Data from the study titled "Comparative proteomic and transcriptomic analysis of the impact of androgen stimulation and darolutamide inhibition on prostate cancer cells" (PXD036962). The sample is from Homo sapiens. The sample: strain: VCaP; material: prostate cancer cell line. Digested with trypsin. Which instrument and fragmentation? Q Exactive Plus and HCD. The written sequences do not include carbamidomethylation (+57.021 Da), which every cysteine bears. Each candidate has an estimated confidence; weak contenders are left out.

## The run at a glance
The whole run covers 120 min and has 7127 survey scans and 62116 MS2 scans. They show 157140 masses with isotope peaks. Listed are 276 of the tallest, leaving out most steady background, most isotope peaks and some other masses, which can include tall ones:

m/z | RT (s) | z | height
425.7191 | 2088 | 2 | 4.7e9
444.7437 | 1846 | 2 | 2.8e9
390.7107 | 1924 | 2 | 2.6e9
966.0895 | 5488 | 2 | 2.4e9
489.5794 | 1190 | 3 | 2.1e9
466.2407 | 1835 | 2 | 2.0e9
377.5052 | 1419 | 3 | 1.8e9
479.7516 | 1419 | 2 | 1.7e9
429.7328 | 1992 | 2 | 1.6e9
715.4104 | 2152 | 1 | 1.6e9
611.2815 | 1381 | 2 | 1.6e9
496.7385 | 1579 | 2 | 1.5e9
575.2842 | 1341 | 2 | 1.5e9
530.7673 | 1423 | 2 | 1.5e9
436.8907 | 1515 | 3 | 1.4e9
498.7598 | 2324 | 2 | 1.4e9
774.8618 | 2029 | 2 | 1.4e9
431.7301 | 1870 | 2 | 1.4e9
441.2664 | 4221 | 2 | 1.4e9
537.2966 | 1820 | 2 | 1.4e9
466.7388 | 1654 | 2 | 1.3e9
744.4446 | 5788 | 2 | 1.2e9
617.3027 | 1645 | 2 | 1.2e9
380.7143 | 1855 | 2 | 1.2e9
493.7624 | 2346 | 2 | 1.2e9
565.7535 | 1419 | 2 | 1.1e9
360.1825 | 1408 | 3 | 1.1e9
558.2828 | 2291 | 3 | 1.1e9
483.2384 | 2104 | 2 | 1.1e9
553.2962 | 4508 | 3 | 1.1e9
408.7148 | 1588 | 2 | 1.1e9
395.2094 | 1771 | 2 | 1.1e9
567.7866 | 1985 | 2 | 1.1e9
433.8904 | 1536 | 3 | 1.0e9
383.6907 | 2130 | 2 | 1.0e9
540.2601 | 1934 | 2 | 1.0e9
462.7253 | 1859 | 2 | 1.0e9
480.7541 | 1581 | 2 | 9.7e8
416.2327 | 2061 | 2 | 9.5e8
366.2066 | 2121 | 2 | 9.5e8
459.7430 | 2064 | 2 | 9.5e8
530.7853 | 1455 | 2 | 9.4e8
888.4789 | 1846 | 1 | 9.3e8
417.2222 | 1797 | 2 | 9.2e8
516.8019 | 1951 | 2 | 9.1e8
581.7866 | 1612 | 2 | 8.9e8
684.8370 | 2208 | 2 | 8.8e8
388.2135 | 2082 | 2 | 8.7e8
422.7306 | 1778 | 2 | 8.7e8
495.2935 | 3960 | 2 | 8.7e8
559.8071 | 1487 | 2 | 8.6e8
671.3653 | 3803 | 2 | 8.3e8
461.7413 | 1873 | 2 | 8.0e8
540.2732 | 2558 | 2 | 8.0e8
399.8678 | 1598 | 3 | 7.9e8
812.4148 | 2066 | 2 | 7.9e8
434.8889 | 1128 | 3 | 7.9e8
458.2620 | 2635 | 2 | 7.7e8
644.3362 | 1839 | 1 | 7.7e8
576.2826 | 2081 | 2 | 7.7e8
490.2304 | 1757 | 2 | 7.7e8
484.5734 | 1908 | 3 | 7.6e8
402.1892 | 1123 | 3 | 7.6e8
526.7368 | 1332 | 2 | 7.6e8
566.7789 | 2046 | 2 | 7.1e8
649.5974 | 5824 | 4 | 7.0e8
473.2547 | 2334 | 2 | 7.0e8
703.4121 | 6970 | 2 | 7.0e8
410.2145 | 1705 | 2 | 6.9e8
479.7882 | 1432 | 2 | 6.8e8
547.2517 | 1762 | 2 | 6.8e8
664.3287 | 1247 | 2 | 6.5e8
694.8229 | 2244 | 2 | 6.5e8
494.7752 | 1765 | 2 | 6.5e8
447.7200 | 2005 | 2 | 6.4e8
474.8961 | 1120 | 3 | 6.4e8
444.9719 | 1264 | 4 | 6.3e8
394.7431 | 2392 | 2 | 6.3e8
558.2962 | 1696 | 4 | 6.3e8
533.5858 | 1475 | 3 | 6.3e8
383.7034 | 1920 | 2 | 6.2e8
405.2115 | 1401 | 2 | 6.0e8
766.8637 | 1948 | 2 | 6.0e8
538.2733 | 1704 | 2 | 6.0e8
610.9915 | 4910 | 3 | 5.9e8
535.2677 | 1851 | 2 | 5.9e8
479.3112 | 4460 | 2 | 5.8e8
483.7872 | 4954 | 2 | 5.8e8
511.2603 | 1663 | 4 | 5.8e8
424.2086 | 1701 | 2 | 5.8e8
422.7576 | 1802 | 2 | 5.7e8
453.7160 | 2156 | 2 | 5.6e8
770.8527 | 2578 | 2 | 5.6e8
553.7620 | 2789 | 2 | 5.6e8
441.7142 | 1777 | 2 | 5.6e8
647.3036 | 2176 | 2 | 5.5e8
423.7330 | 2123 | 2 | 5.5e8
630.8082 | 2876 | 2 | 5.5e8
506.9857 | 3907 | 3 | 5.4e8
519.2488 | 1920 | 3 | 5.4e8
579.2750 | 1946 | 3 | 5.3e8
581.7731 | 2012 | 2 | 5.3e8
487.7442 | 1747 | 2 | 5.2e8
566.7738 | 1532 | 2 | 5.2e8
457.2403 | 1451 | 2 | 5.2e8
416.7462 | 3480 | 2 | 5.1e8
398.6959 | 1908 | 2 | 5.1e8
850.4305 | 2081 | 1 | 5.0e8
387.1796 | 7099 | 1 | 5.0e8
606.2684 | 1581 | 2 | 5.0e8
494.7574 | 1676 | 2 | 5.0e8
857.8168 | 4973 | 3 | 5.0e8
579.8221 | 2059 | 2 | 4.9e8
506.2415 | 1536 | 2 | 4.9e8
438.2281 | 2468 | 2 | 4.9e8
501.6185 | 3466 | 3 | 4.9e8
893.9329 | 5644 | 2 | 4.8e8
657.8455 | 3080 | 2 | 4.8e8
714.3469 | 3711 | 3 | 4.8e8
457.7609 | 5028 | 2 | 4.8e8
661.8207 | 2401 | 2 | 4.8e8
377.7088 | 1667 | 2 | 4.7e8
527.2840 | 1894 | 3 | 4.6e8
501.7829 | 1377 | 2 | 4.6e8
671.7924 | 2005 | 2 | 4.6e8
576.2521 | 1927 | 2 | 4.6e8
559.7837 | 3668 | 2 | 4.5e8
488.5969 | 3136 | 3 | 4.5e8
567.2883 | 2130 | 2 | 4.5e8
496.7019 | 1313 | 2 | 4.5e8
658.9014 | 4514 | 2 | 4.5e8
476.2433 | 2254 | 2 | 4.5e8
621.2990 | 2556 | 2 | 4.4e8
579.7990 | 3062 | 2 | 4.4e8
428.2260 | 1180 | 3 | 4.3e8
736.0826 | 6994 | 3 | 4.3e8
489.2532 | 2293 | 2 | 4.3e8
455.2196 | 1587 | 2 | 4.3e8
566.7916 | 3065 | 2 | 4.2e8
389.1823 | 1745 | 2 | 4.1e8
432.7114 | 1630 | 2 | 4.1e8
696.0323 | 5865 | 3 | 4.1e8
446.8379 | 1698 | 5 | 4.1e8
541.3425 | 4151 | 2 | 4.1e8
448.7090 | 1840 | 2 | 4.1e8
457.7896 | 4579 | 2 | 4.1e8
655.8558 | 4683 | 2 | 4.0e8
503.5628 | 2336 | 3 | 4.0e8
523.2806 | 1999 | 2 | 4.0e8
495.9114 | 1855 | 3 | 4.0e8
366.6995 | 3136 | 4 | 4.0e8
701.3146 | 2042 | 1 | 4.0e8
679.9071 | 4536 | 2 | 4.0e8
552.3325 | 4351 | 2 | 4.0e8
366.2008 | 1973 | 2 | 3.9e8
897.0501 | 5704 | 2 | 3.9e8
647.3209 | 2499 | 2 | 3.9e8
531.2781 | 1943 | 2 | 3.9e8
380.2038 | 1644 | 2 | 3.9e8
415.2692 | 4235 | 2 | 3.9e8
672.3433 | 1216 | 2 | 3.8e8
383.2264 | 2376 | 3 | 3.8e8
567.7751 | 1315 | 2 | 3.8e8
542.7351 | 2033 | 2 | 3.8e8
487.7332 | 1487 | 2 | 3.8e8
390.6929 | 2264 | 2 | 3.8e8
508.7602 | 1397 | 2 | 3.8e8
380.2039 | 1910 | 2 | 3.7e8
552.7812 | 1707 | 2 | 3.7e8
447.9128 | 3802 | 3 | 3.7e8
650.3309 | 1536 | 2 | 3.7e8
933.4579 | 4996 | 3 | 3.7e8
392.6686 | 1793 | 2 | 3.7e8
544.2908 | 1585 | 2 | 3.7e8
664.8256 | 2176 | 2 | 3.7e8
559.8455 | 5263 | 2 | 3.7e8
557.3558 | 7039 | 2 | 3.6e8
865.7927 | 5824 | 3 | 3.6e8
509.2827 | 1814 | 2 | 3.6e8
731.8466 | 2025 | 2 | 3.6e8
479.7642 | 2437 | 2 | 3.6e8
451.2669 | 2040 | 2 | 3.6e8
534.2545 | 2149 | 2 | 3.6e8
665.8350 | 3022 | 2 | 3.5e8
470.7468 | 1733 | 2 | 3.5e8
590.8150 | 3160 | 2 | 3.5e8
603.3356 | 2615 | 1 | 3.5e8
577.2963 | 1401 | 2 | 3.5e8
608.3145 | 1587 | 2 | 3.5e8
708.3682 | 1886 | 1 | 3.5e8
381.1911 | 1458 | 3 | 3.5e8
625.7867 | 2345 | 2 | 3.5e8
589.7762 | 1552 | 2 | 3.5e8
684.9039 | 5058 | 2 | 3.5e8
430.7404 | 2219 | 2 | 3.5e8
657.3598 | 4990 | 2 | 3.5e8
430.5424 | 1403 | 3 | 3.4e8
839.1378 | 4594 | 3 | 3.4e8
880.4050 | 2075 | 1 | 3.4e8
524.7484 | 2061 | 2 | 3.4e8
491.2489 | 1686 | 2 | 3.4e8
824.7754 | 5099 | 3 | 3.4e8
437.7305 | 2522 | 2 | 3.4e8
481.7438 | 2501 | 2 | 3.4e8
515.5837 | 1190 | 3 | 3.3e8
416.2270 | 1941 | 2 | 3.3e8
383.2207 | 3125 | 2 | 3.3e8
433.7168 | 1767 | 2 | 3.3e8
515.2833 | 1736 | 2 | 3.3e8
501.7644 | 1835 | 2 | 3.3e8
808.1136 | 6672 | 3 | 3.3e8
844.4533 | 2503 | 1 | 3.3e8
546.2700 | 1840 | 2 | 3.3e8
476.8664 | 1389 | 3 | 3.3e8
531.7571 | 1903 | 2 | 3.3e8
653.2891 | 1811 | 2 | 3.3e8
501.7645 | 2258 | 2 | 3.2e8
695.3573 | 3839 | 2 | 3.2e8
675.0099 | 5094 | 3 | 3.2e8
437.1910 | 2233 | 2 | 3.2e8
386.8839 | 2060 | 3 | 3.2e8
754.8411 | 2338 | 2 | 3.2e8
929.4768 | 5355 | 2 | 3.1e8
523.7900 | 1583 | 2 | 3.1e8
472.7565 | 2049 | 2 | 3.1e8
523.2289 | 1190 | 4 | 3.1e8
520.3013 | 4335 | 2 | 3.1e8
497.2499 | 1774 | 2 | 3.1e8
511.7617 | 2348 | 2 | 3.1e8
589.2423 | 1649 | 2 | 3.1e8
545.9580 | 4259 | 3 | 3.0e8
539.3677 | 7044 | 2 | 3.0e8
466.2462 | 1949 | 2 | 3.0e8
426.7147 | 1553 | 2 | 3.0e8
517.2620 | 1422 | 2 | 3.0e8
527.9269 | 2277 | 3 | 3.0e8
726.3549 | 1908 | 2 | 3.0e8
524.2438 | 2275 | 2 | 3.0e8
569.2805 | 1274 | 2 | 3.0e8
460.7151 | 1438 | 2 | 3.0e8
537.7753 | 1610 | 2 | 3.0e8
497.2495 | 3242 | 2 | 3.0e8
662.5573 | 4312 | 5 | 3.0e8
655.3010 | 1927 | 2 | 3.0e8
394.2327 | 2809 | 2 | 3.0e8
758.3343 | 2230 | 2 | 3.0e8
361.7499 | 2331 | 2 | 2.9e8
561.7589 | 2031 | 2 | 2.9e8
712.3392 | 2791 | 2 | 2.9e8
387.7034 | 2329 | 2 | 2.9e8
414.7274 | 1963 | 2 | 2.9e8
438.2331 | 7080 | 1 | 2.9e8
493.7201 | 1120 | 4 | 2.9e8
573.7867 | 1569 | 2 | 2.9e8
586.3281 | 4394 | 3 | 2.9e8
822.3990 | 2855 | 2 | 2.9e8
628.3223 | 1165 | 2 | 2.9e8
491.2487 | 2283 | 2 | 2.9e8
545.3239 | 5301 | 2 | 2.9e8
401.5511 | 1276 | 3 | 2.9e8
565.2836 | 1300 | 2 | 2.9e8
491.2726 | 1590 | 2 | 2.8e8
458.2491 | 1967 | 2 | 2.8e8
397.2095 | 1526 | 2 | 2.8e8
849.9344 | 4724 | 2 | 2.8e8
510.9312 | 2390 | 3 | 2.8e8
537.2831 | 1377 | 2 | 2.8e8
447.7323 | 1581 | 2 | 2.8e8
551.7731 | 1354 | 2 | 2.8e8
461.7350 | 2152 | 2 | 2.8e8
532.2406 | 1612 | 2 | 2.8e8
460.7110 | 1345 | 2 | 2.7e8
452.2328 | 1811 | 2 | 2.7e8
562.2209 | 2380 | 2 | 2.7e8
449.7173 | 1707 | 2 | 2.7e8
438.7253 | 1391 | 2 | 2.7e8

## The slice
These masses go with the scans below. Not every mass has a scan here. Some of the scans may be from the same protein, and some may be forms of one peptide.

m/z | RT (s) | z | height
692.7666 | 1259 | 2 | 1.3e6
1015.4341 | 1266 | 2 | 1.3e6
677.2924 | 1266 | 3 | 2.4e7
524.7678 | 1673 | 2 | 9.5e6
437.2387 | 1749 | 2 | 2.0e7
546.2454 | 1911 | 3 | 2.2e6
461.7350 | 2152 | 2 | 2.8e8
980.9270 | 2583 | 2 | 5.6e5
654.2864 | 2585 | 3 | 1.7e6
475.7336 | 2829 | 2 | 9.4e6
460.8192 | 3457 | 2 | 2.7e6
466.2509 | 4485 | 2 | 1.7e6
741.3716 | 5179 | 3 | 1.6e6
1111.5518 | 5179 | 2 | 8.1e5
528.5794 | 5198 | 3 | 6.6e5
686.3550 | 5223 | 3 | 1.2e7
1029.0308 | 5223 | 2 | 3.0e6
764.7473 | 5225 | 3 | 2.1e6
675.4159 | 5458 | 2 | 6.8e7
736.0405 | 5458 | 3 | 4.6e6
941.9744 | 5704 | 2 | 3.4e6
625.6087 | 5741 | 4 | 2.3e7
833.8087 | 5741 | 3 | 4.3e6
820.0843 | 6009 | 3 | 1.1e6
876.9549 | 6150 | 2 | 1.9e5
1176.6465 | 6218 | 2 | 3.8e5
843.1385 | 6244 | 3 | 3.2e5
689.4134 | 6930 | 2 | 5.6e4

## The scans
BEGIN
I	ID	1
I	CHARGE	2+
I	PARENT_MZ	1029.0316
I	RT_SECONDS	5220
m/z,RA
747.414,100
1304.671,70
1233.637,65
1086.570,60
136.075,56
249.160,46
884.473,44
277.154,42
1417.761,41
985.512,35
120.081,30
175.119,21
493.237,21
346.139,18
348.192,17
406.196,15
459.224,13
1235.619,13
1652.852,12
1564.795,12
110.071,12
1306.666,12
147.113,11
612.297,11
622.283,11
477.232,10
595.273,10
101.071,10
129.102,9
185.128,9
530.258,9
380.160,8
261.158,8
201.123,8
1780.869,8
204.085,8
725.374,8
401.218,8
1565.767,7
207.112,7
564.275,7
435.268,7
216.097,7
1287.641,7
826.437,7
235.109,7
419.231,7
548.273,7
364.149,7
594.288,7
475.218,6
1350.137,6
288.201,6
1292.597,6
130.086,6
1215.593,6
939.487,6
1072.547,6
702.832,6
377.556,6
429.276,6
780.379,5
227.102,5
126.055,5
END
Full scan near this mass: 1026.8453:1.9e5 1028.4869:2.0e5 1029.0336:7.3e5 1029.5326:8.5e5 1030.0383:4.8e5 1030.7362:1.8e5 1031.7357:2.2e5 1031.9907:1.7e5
Interpretation: YLESFLAFTTHPSQFLR (prob. 99%)
Source protein: Exportin-5 (XPO5, Q9HAV4)
Annotation:
175.12	y1
288.20	y2
435.27	y3
747.41	y6
884.47	y7
985.51	y8
1086.57	y9
1233.64	y10
1304.67	y11
1417.76	y12
826.44	y14++
277.15	b2
406.20	b3
1072.55	b9
1287.64	y11-NH3
475.22	b4-H2O
622.28	b5-H2O
249.16	a2
185.13	LA internal
207.11	SF-CO internal
216.10	SQ internal
235.11	SF internal
261.16	FL internal
346.14	ESF-H2O internal
348.19	SFL internal
364.15	ESF internal
419.23	SFLA internal
477.23	LESF internal
101.07	Q immonium
110.07	H immonium
120.08	F immonium
136.08	Y immonium

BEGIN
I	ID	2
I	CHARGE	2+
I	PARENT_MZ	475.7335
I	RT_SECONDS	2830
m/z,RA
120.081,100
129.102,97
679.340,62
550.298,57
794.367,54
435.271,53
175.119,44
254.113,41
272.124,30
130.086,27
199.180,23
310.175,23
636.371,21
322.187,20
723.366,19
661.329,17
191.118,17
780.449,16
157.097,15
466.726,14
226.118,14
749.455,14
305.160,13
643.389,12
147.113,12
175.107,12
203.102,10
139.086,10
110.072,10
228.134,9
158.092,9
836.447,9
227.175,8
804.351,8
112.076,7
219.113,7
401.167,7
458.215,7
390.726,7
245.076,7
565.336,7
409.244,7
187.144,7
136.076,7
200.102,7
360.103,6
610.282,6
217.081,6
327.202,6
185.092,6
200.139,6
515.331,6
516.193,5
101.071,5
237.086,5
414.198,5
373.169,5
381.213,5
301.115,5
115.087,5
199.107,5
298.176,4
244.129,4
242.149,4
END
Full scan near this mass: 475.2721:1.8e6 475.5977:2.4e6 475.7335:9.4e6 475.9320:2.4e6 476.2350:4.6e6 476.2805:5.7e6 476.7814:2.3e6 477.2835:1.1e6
Interpretation: [Formyl]-KDEDLFR (prob. 90%)
Source protein: Barrier-to-autointegration factor (BANF1, O75531)
Annotation:
175.12	y1
322.19	y2
435.27	y3
550.30	y4
679.34	y5
794.37	y6
157.10	b1
272.12	b2
401.17	b3
516.19	b4
158.09	y1-NH3
305.16	y2-NH3
661.33	y5-H2O
254.11	b2-H2O
129.10	a1
244.13	a2
373.17	a3
466.73	parent-H2O++
217.08	DE-CO internal
245.08	DE internal
360.10	DED internal
120.08	F immonium

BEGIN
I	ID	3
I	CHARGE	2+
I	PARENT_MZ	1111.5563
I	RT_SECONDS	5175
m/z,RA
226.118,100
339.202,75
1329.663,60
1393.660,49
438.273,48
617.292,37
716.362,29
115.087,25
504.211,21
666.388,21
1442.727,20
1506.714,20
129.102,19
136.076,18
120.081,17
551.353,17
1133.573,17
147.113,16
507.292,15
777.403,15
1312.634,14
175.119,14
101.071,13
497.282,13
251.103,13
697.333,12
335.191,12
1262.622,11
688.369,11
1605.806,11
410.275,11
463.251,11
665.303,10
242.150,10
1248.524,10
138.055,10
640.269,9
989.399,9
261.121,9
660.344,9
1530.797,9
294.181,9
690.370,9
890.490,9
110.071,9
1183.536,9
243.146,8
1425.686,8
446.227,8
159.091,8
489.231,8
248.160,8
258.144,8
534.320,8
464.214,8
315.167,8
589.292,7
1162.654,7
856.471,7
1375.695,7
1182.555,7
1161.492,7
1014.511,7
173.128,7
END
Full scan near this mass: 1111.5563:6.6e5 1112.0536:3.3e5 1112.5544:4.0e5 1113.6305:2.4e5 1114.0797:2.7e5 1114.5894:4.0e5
Interpretation: DYPQLVLPNFDM[Oxidation]LYNHVK (prob. 90%)
Source protein: Exportin-5 (XPO5, Q9HAV4)
Annotation:
147.11	y1
497.28	y4
660.34	y5
1182.56	y9
1393.66	y11
697.33	y11++
1506.71	y12
1605.81	y13
504.21	b4
617.29	b5
716.36	b6
129.10	y1-H2O
856.47	y7-CH4SO
1329.66	y11-CH4SO
251.10	a2
688.37	a6
339.20	PQL internal
438.27	PQLV internal
551.35	PQLVL internal
101.07	Q immonium
110.07	H immonium
120.08	F immonium
136.08	Y immonium

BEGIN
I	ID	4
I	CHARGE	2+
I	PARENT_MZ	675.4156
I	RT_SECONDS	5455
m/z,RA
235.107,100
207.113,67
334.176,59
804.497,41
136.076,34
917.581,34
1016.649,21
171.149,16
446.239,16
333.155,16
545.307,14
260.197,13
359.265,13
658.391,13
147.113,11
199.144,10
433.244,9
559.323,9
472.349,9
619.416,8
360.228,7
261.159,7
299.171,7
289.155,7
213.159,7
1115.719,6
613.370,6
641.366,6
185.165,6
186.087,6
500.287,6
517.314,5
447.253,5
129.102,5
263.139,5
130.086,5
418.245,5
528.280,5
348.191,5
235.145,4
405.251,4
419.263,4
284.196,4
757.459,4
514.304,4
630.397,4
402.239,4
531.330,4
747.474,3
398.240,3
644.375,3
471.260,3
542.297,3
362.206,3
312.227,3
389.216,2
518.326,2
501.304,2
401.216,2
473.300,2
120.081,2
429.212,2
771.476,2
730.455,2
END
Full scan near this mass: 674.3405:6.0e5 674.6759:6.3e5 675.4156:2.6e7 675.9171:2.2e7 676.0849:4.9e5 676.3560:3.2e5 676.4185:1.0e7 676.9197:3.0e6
Interpretation: AYVVLGQFLVLK (prob. 99%)
Source protein: Barrier-to-autointegration factor (BANF1, O75531)
Annotation:
147.11	y1
260.20	y2
359.27	y3
472.35	y4
619.42	y5
747.47	y6
804.50	y7
917.58	y8
1016.65	y9
1115.72	y10
235.11	b2
334.18	b3
433.24	b4
129.10	y1-H2O
130.09	y1-NH3
730.46	y6-NH3
207.11	a2
405.25	a4
171.15	VV-CO internal
185.17	VL-CO internal
186.09	GQ internal
199.14	VV internal
213.16	VL internal
235.15	YV-CO internal
261.16	FL internal
263.14	YV internal
299.17	LGQ internal
312.23	VVL internal
333.16	GQF internal
360.23	FLV internal
362.21	YVV internal
389.22	QFL internal
398.24	VLGQ internal
446.24	LGQF internal
120.08	F immonium
136.08	Y immonium

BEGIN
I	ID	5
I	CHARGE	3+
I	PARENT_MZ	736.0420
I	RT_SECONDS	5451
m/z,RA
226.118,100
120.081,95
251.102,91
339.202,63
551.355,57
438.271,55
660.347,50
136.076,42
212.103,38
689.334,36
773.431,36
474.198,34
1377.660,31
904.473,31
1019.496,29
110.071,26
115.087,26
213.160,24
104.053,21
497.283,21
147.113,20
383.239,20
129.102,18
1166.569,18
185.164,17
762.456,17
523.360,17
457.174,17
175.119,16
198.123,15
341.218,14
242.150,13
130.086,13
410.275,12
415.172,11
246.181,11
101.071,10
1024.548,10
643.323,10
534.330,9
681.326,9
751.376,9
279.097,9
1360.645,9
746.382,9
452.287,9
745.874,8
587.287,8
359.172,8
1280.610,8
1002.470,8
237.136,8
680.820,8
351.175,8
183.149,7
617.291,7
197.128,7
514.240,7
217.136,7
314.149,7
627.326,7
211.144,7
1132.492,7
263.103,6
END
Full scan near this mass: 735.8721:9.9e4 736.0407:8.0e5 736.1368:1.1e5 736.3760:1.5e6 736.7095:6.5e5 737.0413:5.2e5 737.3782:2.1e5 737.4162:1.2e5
Relative to scan 3, the neutral mass is about 15.99 Da lighter. The peaks in common include that scan's b5, y1, y4 and y5. Moved by the same mass, divided by the ion's charge: scan 3's y9 to 1166.57, y11 to 1377.66, y11++ to 689.33.
Interpretation: DYPQLVLPNFDMLYNHVK (prob. 99%)
Source protein: Exportin-5 (XPO5, Q9HAV4)
Annotation:
147.11	y1
246.18	y2
383.24	y3
497.28	y4
660.35	y5
773.43	y6
904.47	y7
1019.50	y8
1166.57	y9
1280.61	y10
1377.66	y11
689.33	y11++
745.87	y12++
279.10	b2
617.29	b5
129.10	y1-H2O
130.09	y1-NH3
643.32	y5-NH3
1002.47	y8-NH3
1360.65	y11-NH3
680.82	y11-NH3++
251.10	a2
183.15	LP-CO internal
185.16	LV-CO internal
198.12	PQ-CO internal
211.14	LP internal
212.10	PN internal
213.16	LV internal
226.12	PQ internal
237.14	HV internal
242.15	QL internal
263.10	FD internal
339.20	PQL internal
341.22	QLV internal
351.18	NHV internal
359.17	PNF internal
415.17	YNH internal
438.27	PQLV internal
474.20	PNFD internal
514.24	YNHV internal
551.36	PQLVL internal
101.07	Q immonium
104.05	M immonium
110.07	H immonium
120.08	F immonium
136.08	Y immonium
681.33	y11-NH3++ isotope
746.38	y12++ isotope

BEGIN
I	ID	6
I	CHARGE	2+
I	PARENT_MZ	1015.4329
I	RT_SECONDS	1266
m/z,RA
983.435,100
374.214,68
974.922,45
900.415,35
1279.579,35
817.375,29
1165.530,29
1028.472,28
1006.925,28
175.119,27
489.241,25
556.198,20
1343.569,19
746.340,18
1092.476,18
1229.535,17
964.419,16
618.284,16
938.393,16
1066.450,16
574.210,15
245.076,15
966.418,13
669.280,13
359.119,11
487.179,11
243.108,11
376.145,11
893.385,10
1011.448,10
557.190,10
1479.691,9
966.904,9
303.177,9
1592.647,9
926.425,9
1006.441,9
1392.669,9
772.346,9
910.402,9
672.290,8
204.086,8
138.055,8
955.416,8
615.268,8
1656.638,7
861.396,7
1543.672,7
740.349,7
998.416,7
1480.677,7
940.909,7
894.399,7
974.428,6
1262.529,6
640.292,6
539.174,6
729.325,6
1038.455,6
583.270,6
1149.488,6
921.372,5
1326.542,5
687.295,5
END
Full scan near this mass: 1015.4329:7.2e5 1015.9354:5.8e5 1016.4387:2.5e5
Interpretation: DENQSINHQM[Oxidation]AQEDAQR (prob. 99%)
Source protein: Annexin A7 (ANXA7, P20073)
Annotation:
175.12	y1
303.18	y2
374.21	y3
489.24	y4
618.28	y5
746.34	y6
817.38	y7
964.42	y8
1092.48	y9
1229.54	y10
615.27	y10++
1343.57	y11
672.29	y11++
1543.67	y13
772.35	y13++
245.08	b2
359.12	b3
487.18	b4
574.21	b5
687.30	b6
938.39	b8
1066.45	b9
1656.64	b14
729.33	y6-NH3
900.42	y8-CH4SO
1028.47	y9-CH4SO
1165.53	y10-CH4SO
583.27	y10-CH4SO++
1279.58	y11-CH4SO
1326.54	y11-NH3
640.29	y11-CH4SO++
1479.69	y13-CH4SO
740.35	y13-CH4SO++
556.20	b5-H2O
557.19	b5-NH3
669.28	b6-H2O
921.37	b8-NH3
1149.49	b10-CH4SO
1592.65	b14-CH4SO
910.40	a8
1038.46	a9
983.44	parent-CH4SO++
1006.44	parent-H2O++
1006.93	parent-NH3++
243.11	NQ internal

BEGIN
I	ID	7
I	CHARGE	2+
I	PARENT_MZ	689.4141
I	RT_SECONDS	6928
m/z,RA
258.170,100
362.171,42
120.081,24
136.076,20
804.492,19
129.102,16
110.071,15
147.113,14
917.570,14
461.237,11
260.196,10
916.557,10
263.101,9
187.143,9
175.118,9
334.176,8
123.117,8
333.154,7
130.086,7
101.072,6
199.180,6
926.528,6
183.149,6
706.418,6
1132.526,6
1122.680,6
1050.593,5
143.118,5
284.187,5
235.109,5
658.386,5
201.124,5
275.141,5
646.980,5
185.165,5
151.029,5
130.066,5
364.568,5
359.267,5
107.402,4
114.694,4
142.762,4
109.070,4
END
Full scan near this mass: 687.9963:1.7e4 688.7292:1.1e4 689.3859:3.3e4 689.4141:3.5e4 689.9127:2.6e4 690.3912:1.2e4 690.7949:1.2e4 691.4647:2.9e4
Relative to scan 4, this peptide measures about 28.00 Da heavier. The peaks in common include scan 4's y1, y2, y3, y7 and y8. Moved by the same mass: that scan's b2 to 263.10, b3 to 362.17, b4 to 461.24.
Interpretation: [Formyl]-AYVVLGQFLVLK (prob. 85%) / something else (prob. 15%)
Source protein: Barrier-to-autointegration factor (BANF1, O75531)
Annotation:
147.11	y1
260.20	y2
359.27	y3
804.49	y7
917.57	y8
263.10	b2
362.17	b3
461.24	b4
129.10	y1-H2O
130.09	y1-NH3
235.11	a2
334.18	a3
333.15	GQF internal
101.07	Q immonium
120.08	F immonium
136.08	Y immonium

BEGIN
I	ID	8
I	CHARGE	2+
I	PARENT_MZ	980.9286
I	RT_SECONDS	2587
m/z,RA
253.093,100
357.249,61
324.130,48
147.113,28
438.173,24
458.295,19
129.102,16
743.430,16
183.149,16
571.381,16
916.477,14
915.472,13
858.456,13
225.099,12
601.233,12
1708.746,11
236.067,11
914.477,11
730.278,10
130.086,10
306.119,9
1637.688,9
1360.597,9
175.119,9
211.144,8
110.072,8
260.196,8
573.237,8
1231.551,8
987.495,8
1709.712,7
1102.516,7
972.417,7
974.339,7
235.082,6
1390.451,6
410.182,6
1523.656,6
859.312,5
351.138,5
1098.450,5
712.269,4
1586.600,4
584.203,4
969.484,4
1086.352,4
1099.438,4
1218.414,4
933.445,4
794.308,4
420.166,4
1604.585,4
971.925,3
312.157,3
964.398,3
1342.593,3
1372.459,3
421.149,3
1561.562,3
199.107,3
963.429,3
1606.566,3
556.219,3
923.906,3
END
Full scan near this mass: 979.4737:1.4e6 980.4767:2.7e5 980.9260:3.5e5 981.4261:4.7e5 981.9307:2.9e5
Interpretation: DHANYEEDEN[Deamidated]GDITPIK (prob. 99%)
Source protein: M-phase phosphoprotein 6 (MPHOSPH6, Q99547)
Annotation:
147.11	y1
260.20	y2
357.25	y3
458.30	y4
571.38	y5
743.43	y7
858.46	y8
987.50	y9
1102.52	y10
1231.55	y11
1360.60	y12
1523.66	y13
1637.69	y14
1708.75	y15
253.09	b2
324.13	b3
438.17	b4
601.23	b5
730.28	b6
859.31	b7
974.34	b8
1218.41	b10
1390.45	b12
1604.59	b14
129.10	y1-H2O
130.09	y1-NH3
969.48	y9-H2O
1342.59	y12-H2O
235.08	b2-H2O
306.12	b3-H2O
420.17	b4-H2O
421.15	b4-NH3
584.20	b5-NH3
712.27	b6-H2O
1086.35	b9-NH3
1372.46	b12-H2O
1586.60	b14-H2O
225.10	a2
573.24	a5
971.93	parent-H2O++
972.42	parent-NH3++
183.15	PI-CO internal
199.11	TP internal
211.14	PI internal
110.07	H immonium

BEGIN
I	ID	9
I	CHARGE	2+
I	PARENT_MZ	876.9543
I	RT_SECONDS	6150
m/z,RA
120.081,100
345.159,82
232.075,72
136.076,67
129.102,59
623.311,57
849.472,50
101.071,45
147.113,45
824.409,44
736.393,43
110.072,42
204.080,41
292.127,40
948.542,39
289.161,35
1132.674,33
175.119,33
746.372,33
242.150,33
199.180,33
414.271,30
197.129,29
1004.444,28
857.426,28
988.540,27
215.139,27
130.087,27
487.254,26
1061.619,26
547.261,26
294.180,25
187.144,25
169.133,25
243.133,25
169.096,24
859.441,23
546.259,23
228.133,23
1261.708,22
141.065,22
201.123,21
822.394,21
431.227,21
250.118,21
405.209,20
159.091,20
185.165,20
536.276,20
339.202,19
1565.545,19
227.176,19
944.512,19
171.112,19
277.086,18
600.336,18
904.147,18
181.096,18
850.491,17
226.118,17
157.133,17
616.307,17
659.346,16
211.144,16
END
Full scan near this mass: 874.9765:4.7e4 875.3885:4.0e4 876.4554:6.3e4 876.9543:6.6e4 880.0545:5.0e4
Interpretation: CALM[Oxidation]EALVLISNQFK (prob. 99%)
Source protein: Exportin-5 (XPO5, Q9HAV4)
Annotation:
147.11	y1
294.18	y2
536.28	y4
623.31	y5
736.39	y6
849.47	y7
948.54	y8
1061.62	y9
1132.67	y10
1261.71	y11
232.08	b2
345.16	b3
129.10	y1-H2O
130.09	y1-NH3
405.21	y3-NH3
204.08	a2
101.07	Q immonium
120.08	F immonium

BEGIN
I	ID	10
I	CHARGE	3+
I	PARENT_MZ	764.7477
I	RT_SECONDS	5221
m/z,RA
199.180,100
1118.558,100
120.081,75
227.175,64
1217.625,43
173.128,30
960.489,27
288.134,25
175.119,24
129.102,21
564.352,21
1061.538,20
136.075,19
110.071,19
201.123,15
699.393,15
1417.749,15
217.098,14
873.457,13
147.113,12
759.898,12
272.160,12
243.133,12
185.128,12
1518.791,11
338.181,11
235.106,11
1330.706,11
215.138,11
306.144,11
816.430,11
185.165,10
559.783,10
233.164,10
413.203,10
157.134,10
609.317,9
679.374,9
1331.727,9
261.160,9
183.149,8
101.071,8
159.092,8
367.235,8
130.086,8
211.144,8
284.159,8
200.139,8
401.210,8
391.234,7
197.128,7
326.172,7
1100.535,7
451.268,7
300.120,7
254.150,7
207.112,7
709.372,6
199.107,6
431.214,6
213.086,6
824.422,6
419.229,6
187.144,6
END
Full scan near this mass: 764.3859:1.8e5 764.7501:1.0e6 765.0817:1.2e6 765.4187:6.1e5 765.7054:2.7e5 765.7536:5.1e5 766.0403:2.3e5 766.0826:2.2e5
Interpretation: ILFSALETSLVGTSGHDLIYR (prob. 99%)
Source protein: Ubiquitin carboxyl-terminal hydrolase 40 (USP40, Q9NVE5)
Annotation:
175.12	y1
338.18	y2
451.27	y3
564.35	y4
679.37	y5
816.43	y6
873.46	y7
960.49	y8
1061.54	y9
1118.56	y10
559.78	y10++
1217.63	y11
609.32	y11++
1330.71	y12
1417.75	y13
709.37	y13++
1518.79	y14
759.90	y14++
824.42	y15++
227.18	b2
199.18	a2
157.13	AL-CO internal
173.13	SL-CO internal
185.13	AL internal
201.12	SL internal
207.11	FS-CO internal
215.14	LE-CO internal
217.10	FS-H2O internal
233.16	LF-CO internal
235.11	FS internal
243.13	LE internal
254.15	SAL-H2O internal
261.16	LF internal
272.16	SAL internal
288.13	FSA-H2O internal
306.14	FSA internal
419.23	LFSA internal
431.21	LETS internal
110.07	H immonium
120.08	F immonium
136.08	Y immonium

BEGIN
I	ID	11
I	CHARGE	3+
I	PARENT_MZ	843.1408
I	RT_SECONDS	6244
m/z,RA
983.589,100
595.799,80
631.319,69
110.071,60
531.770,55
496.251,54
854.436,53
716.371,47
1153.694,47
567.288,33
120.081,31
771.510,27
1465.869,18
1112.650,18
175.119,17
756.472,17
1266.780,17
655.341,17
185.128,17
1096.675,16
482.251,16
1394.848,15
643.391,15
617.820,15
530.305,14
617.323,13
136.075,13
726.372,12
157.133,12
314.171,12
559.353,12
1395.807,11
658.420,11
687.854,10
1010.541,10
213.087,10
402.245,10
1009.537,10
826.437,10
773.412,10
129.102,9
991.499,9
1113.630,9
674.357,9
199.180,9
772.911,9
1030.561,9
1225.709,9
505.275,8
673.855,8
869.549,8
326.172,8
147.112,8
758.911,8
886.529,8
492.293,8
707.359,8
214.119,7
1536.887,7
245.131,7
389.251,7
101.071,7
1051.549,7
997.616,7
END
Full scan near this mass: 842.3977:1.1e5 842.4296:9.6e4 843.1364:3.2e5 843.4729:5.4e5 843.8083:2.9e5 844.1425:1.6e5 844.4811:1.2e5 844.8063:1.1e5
Interpretation: [Formyl]-RDELLAQHAAGALGLPDLVAVLTR (prob. 60%) / something else (prob. 40%)
Source protein: Epiplakin (EPPK1, P58107), if the peptide is right
Annotation:
175.12	y1
389.25	y3
559.35	y5
658.42	y6
771.51	y7
886.53	y8
983.59	y9
492.29	y9++
1096.68	y10
1153.69	y11
1266.78	y12
1394.85	y14
1465.87	y15
655.34	b5
726.37	b6
854.44	b7
991.50	b8
496.25	b8++
531.77	b9++
567.29	b10++
595.80	b11++
631.32	b12++
687.85	b13++
716.37	b14++
772.91	b15++
707.36	b14-H2O++
826.44	a7
157.13	LA-CO internal
185.13	LA internal
213.09	PD internal
326.17	LPD internal
101.07	Q immonium
110.07	H immonium
773.41	b15++ isotope

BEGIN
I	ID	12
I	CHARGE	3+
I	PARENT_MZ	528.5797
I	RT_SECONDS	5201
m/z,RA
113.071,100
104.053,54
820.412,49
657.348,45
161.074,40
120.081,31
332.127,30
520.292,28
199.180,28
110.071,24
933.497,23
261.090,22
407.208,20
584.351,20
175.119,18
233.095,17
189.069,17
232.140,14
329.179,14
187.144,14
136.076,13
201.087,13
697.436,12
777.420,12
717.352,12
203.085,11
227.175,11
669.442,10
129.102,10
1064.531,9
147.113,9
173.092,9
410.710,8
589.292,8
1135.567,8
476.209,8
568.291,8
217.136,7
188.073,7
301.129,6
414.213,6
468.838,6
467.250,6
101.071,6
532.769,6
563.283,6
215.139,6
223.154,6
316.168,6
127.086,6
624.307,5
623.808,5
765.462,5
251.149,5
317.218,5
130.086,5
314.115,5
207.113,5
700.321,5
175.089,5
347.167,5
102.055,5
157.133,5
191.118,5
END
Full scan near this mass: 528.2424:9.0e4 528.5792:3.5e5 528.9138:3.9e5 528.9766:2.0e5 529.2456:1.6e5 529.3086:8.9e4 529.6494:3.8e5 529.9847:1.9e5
Interpretation: GMMEAMLYHIMTR (prob. 99%)
Source protein: General transcription factor 3C polypeptide 1 (GTF3C1, Q12789)
Annotation:
175.12	y1
407.21	y3
520.29	y4
657.35	y5
329.18	y5++
820.41	y6
410.71	y6++
933.50	y7
467.25	y7++
1064.53	y8
532.77	y8++
1135.57	y9
568.29	y9++
189.07	b2
623.81	y10-H2O++
624.31	y10-NH3++
161.07	a2
173.09	EA-CO internal
175.09	AM-CO internal
201.09	EA internal
203.09	AM internal
223.15	HI-CO internal
233.10	MT internal
251.15	HI internal
261.09	ME internal
301.13	YH internal
314.12	MEA-H2O internal
316.17	AML internal
332.13	MEA internal
414.21	LYH internal
102.06	E immonium
104.05	M immonium
110.07	H immonium
136.08	Y immonium

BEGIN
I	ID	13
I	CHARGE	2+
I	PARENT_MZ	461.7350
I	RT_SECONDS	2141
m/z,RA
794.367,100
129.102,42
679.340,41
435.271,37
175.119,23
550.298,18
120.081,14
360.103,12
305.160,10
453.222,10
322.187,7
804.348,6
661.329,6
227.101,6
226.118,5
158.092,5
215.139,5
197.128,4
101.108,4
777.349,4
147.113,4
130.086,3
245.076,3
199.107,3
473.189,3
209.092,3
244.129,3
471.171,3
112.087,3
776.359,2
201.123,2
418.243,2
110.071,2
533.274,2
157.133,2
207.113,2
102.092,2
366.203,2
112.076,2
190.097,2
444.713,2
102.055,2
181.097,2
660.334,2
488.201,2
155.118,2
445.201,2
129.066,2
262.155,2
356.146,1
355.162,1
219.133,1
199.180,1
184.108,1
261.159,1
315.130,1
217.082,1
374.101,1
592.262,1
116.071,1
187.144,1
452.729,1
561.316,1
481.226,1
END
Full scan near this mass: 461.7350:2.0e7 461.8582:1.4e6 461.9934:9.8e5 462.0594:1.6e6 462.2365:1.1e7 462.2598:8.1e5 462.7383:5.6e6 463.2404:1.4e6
Against scan 2, the neutral mass is about 28.00 Da lighter. Shared peaks include that scan's y1, y2, y3, y4, y5 and y6. Moved by the same mass: scan 2's b2 to 244.13, b4 to 488.20.
Interpretation: KDEDLFR (prob. 99%)
Source protein: Barrier-to-autointegration factor (BANF1, O75531)
Annotation:
175.12	y1
322.19	y2
435.27	y3
550.30	y4
679.34	y5
794.37	y6
244.13	b2
488.20	b4
158.09	y1-NH3
305.16	y2-NH3
418.24	y3-NH3
533.27	y4-NH3
661.33	y5-H2O
776.36	y6-H2O
226.12	b2-H2O
227.10	b2-NH3
355.16	b3-H2O
356.15	b3-NH3
471.17	b4-NH3
101.11	a1
452.73	parent-H2O++
453.22	parent-NH3++
217.08	DE-CO internal
245.08	DE internal
261.16	LF internal
360.10	DED internal
473.19	DEDL internal
102.06	E immonium
112.09	R-NH3 immonium
120.08	F immonium

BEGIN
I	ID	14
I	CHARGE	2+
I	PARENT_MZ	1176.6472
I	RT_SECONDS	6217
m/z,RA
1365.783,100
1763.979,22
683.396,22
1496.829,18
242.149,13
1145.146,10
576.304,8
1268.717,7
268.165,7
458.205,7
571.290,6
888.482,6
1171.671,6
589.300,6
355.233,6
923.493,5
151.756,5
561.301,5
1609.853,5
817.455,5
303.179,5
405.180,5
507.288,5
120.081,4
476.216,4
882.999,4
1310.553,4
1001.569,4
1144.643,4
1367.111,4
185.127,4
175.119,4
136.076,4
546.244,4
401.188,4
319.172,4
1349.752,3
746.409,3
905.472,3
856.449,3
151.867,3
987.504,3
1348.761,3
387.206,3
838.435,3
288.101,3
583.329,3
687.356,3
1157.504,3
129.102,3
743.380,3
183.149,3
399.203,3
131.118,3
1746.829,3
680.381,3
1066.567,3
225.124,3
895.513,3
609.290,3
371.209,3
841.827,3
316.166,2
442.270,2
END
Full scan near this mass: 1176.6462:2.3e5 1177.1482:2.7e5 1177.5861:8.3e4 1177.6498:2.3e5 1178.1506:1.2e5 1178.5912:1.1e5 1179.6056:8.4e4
Interpretation: ALLGSM[Oxidation]PGLMPPGLLAAAVSGLGSR (prob. 98%)
Source protein: Interferon regulatory factor 2-binding protein 1 (IRF2BP1, Q8IU81)
Annotation:
175.12	y1
319.17	y3
576.30	y6
746.41	y8
817.46	y9
888.48	y10
1001.57	y11
1171.67	y13
1268.72	y14
1365.78	y15
683.40	y15++
1496.83	y16
1763.98	y19
185.13	b2
355.23	b4
442.27	b5
589.30	b6
743.38	b8
856.45	b9
987.50	b10
1348.76	y15-NH3
571.29	b6-H2O
838.44	b9-H2O
1144.64	parent-CH4SO++
242.15	AAV internal
268.17	PGL internal
399.20	PGLM internal
405.18	LGSM[Oxidation] internal
1145.15	parent-CH4SO++ isotope

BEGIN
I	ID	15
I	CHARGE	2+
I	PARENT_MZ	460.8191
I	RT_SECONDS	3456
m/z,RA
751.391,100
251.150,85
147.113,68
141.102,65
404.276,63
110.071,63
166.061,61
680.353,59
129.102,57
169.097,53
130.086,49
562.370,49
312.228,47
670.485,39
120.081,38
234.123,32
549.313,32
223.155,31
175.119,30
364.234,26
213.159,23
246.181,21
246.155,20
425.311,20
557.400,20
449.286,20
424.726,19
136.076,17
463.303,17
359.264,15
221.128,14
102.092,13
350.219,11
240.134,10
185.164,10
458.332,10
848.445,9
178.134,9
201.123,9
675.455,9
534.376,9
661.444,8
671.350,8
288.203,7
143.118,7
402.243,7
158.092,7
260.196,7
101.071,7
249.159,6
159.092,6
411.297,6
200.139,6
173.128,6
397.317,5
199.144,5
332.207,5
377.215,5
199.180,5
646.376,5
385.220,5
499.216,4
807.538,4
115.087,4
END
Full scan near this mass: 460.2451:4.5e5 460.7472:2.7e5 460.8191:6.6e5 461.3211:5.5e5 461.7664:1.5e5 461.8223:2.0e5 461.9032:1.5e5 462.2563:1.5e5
Interpretation: IHLVVLVK (prob. 99%)
Source protein: Coxsackievirus and adenovirus receptor (CXADR, P78310)
Annotation:
147.11	y1
246.18	y2
359.26	y3
458.33	y4
557.40	y5
670.49	y6
807.54	y7
404.28	y7++
251.15	b2
364.23	b3
463.30	b4
562.37	b5
675.46	b6
129.10	y1-H2O
130.09	y1-NH3
223.16	a2
534.38	a5
312.23	LVV internal
350.22	HLV internal
411.30	VVLV internal
425.31	LVVL internal
449.29	HLVV internal
110.07	H immonium

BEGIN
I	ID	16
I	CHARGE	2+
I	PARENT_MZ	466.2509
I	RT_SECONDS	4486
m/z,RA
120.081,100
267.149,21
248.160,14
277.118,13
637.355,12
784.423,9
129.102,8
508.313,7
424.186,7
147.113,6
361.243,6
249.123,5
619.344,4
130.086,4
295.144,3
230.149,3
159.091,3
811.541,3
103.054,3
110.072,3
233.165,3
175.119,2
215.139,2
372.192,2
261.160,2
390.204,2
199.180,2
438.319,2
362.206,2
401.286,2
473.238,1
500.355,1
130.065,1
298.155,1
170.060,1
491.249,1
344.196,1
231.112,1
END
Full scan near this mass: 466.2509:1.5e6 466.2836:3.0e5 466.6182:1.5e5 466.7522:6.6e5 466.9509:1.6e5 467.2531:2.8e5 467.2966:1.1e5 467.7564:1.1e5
Interpretation: no reliable match

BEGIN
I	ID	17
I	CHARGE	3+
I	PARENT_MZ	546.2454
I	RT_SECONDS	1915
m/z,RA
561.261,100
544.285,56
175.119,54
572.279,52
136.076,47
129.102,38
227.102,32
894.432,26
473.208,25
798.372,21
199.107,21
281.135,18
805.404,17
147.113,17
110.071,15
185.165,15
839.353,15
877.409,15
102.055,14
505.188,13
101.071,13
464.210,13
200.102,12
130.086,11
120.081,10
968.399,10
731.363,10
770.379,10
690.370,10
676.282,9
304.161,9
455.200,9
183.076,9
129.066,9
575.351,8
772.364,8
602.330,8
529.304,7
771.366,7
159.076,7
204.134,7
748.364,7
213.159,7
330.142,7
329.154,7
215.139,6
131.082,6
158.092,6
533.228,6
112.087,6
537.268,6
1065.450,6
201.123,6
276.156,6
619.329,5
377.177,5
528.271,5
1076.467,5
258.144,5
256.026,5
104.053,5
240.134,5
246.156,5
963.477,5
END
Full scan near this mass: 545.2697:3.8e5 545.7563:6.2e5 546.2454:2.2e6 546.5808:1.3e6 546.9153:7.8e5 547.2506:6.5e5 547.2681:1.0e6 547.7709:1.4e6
Interpretation: RGDGSVPEYDPSSDR (prob. 99%)
Source protein: Membrane-associated guanylate kinase, WW and PDZ domain-containing protein 1 (MAGI1, Q96QZ7)
Annotation:
175.12	y1
377.18	y3
464.21	y4
561.26	y5
281.14	y5++
676.28	y6
839.35	y7
968.40	y8
1065.45	y9
533.23	y9++
329.15	b3
473.21	b5
572.28	b6
798.37	b8
1076.47	b10
158.09	y1-NH3
455.20	b5-H2O
544.29	a6
770.38	a8
199.11	PE-CO internal
227.10	PE internal
102.06	E immonium
112.09	R-NH3 immonium
136.08	Y immonium

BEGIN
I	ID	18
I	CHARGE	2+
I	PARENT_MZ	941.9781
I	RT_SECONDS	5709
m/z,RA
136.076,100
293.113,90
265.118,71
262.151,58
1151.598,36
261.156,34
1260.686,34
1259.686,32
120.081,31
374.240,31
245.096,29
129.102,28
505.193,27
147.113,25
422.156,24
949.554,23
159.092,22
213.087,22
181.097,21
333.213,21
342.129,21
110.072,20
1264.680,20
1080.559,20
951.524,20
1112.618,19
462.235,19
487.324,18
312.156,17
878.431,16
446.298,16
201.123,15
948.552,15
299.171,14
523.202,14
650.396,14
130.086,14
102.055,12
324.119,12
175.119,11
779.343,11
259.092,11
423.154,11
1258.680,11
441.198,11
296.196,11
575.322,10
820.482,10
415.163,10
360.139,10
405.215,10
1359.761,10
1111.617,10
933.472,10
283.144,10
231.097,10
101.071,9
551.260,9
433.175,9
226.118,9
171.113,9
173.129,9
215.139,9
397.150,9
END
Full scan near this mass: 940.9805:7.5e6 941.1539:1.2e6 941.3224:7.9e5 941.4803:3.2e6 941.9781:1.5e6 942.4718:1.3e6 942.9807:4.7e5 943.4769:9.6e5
Interpretation: M[Oxidation]PTSWLAEMTSSVISVK (prob. 90%)
Source protein: Coxsackievirus and adenovirus receptor (CXADR, P78310)
Annotation:
147.11	y1
333.21	y3
446.30	y4
820.48	y8
951.52	y9
1080.56	y10
1151.60	y11
1264.68	y12
245.10	b2
433.18	b4
129.10	y1-H2O
130.09	y1-NH3
181.10	b2-CH4SO
415.16	b4-H2O
102.06	E immonium
159.09	W immonium

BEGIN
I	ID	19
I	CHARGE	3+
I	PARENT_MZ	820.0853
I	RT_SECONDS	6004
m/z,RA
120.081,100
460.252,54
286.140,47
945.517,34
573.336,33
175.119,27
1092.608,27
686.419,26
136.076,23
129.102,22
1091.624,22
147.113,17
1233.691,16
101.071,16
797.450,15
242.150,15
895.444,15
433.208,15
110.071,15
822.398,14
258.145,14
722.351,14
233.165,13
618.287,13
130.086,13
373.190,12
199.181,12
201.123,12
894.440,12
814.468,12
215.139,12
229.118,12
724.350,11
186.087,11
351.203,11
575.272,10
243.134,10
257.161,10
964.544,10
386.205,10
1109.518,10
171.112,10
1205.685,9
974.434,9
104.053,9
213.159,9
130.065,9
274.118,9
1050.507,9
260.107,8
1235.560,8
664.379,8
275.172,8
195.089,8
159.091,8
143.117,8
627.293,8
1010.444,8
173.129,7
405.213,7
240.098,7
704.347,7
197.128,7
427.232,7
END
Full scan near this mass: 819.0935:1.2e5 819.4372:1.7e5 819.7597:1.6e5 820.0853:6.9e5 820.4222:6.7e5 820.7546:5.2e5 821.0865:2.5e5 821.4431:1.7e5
Interpretation: EQLQDHATSVGSFLMQLLGQQK (prob. 90%)
Source protein: 5-phosphohydroxy-L-lysine phospho-lyase (PHYKPL, Q8IUZ5)
Annotation:
147.11	y1
275.17	y2
460.25	y4
573.34	y5
686.42	y6
814.47	y7
945.52	y8
1205.69	y10
1010.44	b9
1109.52	b10
627.29	b12++
129.10	y1-H2O
130.09	y1-NH3
257.16	y2-H2O
258.15	y2-NH3
386.21	y3-NH3
797.45	y7-NH3
240.10	b2-H2O
575.27	b11-NH3++
1235.56	b12-H2O
618.29	b12-H2O++
143.12	LG-CO internal
171.11	LG internal
186.09	GQ internal
242.15	QL internal
260.11	MQ internal
373.19	LMQ internal
405.21	GSFL internal
427.23	LGQQ internal
101.07	Q immonium
104.05	M immonium
110.07	H immonium
120.08	F immonium

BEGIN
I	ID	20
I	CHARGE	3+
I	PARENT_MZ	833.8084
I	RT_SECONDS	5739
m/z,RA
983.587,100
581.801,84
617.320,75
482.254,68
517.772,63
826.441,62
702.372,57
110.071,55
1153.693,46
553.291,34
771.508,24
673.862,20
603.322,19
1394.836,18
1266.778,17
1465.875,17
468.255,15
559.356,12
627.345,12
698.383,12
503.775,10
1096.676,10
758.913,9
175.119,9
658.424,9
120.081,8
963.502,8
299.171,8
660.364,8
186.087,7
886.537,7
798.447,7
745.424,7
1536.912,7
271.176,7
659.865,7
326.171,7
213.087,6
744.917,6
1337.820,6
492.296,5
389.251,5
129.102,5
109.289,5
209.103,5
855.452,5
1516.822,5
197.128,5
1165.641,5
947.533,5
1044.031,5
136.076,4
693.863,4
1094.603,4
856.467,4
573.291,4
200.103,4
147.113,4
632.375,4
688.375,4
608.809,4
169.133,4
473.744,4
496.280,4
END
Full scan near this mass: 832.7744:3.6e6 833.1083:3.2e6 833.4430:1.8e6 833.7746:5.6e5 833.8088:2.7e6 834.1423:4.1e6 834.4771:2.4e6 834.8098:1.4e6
Interpretation: RDELLAQHAAGALGLPDLVAVLTR (prob. 99%)
Source protein: Epiplakin (EPPK1, P58107)
Annotation:
175.12	y1
389.25	y3
559.36	y5
658.42	y6
771.51	y7
886.54	y8
983.59	y9
492.30	y9++
1096.68	y10
1153.69	y11
1266.78	y12
1337.82	y13
1394.84	y14
1465.88	y15
1536.91	y16
627.35	b5
698.38	b6
826.44	b7
963.50	b8
482.25	b8++
517.77	b9++
553.29	b10++
581.80	b11++
617.32	b12++
673.86	b13++
702.37	b14++
1516.82	b15
758.91	b15++
271.18	y5-H2O++
473.74	b8-NH3++
573.29	b11-NH3++
608.81	b12-NH3++
693.86	b14-NH3++
798.45	a7
200.10	AQ internal
209.10	HA internal
213.09	PD internal
299.17	GALG internal
326.17	LPD internal
496.28	PDLVA internal
110.07	H immonium

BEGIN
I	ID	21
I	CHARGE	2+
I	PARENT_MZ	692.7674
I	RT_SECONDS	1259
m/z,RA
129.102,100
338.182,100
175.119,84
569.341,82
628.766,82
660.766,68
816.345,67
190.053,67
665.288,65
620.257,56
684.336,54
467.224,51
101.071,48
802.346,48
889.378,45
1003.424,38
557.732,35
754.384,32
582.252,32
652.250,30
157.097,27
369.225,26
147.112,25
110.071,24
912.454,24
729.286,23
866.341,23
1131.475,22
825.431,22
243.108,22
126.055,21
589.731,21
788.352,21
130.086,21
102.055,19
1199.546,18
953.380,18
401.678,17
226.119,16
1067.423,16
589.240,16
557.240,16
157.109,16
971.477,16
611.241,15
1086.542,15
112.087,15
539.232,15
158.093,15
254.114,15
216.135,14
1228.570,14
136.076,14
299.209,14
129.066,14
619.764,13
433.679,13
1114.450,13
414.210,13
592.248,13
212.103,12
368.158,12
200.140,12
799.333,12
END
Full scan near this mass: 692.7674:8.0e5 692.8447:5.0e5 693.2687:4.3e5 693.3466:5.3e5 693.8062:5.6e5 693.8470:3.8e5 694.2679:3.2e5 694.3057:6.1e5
Interpretation: [Acetyl]-M[Oxidation]QNSHM[Oxidation]DEYR (prob. 99%)
Source protein: Pre-mRNA-processing factor 39 (PRPF39, Q86UA1)
Annotation:
175.12	y1
338.18	y2
467.22	y3
582.25	y4
729.29	y5
866.34	y6
433.68	y6++
953.38	y7
1067.42	y8
190.05	b1
157.11	y1-H2O
158.09	y1-NH3
665.29	y5-CH4SO
802.35	y6-CH4SO
401.68	y6-CH4SO++
889.38	y7-CH4SO
1003.42	y8-CH4SO
1131.48	y9-CH4SO
589.24	y9-H2O++
589.73	y9-NH3++
254.11	b2-CH4SO
368.16	b3-CH4SO
592.25	b5-CH4SO
660.77	parent-CH4SO++
101.07	Q immonium
102.06	E immonium
110.07	H immonium
112.09	R-NH3 immonium
136.08	Y immonium
Looks chimeric with: RQEGESEPPVTR (2+, m/z 692.84): b3 414.21, y5 569.34, b7 816.35, y9 971.48

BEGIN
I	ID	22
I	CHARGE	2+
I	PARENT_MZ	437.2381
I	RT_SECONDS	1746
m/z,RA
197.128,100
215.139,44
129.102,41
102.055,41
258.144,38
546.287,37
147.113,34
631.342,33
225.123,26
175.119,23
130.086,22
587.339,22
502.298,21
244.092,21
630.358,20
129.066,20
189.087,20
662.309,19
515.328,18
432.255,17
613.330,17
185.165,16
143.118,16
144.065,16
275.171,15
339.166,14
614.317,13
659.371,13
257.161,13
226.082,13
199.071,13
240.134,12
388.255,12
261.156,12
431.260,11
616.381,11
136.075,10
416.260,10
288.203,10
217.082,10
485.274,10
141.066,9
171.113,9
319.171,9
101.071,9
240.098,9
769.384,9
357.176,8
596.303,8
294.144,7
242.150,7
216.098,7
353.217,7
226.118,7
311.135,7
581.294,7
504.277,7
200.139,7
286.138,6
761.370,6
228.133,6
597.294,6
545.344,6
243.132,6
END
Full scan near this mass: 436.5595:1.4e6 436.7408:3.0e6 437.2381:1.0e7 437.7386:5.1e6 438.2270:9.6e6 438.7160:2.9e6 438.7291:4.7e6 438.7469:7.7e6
Interpretation: ELENLQK (prob. 99%)
Source protein: Leucine-rich repeat-containing protein 40 (LRRC40, Q9H9A6)
Annotation:
147.11	y1
275.17	y2
388.26	y3
502.30	y4
631.34	y5
243.13	b2
129.10	y1-H2O
130.09	y1-NH3
257.16	y2-H2O
258.14	y2-NH3
485.27	y4-NH3
613.33	y5-H2O
614.32	y5-NH3
225.12	b2-H2O
581.29	b5-H2O
102.06	a1
215.14	a2
339.17	LEN-H2O internal
357.18	LEN internal
101.07	Q immonium

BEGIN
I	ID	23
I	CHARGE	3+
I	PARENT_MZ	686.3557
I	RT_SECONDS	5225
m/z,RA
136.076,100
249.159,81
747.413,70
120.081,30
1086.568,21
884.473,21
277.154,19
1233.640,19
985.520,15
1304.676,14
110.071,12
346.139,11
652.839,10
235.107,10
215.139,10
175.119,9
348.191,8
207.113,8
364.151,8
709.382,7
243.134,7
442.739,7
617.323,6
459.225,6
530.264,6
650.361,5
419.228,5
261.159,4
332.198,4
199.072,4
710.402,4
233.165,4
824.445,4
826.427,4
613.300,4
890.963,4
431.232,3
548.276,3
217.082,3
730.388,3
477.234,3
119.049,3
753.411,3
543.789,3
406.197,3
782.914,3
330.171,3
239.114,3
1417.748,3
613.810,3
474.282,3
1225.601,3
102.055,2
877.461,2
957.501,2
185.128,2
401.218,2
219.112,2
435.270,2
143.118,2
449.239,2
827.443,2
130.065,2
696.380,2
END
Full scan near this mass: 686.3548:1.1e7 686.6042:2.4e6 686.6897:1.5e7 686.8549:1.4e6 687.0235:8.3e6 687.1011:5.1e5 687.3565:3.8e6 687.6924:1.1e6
The same neutral mass as scan 1, at another charge and at about the same time. The peaks in common include that scan's y6, y7, y8, y9, y10, y11, y12 and y14++.
Interpretation: YLESFLAFTTHPSQFLR (prob. 99%)
Source protein: Exportin-5 (XPO5, Q9HAV4)
Annotation:
175.12	y1
435.27	y3
650.36	y5
747.41	y6
884.47	y7
442.74	y7++
985.52	y8
1086.57	y9
543.79	y9++
1233.64	y10
617.32	y10++
1304.68	y11
652.84	y11++
1417.75	y12
709.38	y12++
782.91	y13++
826.43	y14++
277.15	b2
406.20	b3
730.39	y6-NH3
249.16	a2
185.13	LA internal
199.07	ES-H2O internal
207.11	SF-CO internal
215.14	LE-CO internal
217.08	ES internal
219.11	AF internal
233.17	FL-CO internal
235.11	SF internal
239.11	TH internal
243.13	LE internal
261.16	FL internal
332.20	FLA internal
346.14	ESF-H2O internal
348.19	SFL internal
364.15	ESF internal
419.23	SFLA internal
477.23	LESF internal
102.06	E immonium
110.07	H immonium
120.08	F immonium
136.08	Y immonium

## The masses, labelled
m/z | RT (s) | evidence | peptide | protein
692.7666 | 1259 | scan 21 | [Acetyl]-M[Oxidation]QNSHM[Oxidation]DEYR | PRPF39
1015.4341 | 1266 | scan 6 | DENQSINHQM[Oxidation]AQEDAQR | ANXA7
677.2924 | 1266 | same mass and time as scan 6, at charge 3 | DENQSINHQM[Oxidation]AQEDAQR | ANXA7
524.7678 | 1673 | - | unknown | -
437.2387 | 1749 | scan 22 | ELENLQK | LRRC40
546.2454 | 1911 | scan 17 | RGDGSVPEYDPSSDR | MAGI1
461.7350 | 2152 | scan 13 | KDEDLFR | BANF1
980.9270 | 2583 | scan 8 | DHANYEEDEN[Deamidated]GDITPIK | MPHOSPH6
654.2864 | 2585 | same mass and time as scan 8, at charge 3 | DHANYEEDEN[Deamidated]GDITPIK | MPHOSPH6
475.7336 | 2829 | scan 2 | [Formyl]-KDEDLFR | BANF1
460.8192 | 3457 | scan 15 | IHLVVLVK | CXADR
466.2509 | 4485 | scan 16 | unknown | -
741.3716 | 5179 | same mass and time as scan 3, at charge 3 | DYPQLVLPNFDM[Oxidation]LYNHVK | XPO5
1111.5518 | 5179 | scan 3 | DYPQLVLPNFDM[Oxidation]LYNHVK | XPO5
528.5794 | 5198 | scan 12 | GMMEAMLYHIMTR | GTF3C1
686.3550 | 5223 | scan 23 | YLESFLAFTTHPSQFLR | XPO5
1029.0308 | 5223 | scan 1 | YLESFLAFTTHPSQFLR | XPO5
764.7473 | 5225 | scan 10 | ILFSALETSLVGTSGHDLIYR | USP40
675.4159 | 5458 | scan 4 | AYVVLGQFLVLK | BANF1
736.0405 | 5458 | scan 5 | DYPQLVLPNFDMLYNHVK | XPO5
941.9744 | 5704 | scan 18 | M[Oxidation]PTSWLAEMTSSVISVK | CXADR
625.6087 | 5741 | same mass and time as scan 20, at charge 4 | RDELLAQHAAGALGLPDLVAVLTR | EPPK1
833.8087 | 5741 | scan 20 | RDELLAQHAAGALGLPDLVAVLTR | EPPK1
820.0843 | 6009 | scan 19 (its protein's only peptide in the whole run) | EQLQDHATSVGSFLMQLLGQQK | PHYKPL (rests on one peptide)
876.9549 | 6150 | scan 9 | CALM[Oxidation]EALVLISNQFK | XPO5
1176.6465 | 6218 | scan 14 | ALLGSM[Oxidation]PGLMPPGLLAAAVSGLGSR | IRF2BP1
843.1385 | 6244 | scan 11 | [Formyl]-RDELLAQHAAGALGLPDLVAVLTR (uncertain) | EPPK1, if the peptide is right
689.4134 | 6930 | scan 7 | [Formyl]-AYVVLGQFLVLK | BANF1

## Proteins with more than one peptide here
- Scans 1, 3, 5, 9 and 23: 3 peptides of Exportin-5 (XPO5, Q9HAV4). These scans cover residues 352-368, 614-631 and 646-660 of its 1204 residues.
- Scans 2, 4, 7 and 13: 2 peptides of Barrier-to-autointegration factor (BANF1, O75531). These scans cover residues 42-60 of its 89 residues.
- Scans 15 and 18: 2 peptides of Coxsackievirus and adenovirus receptor (CXADR, P78310). These scans cover residues 133-140 and 184-200 of its 365 residues.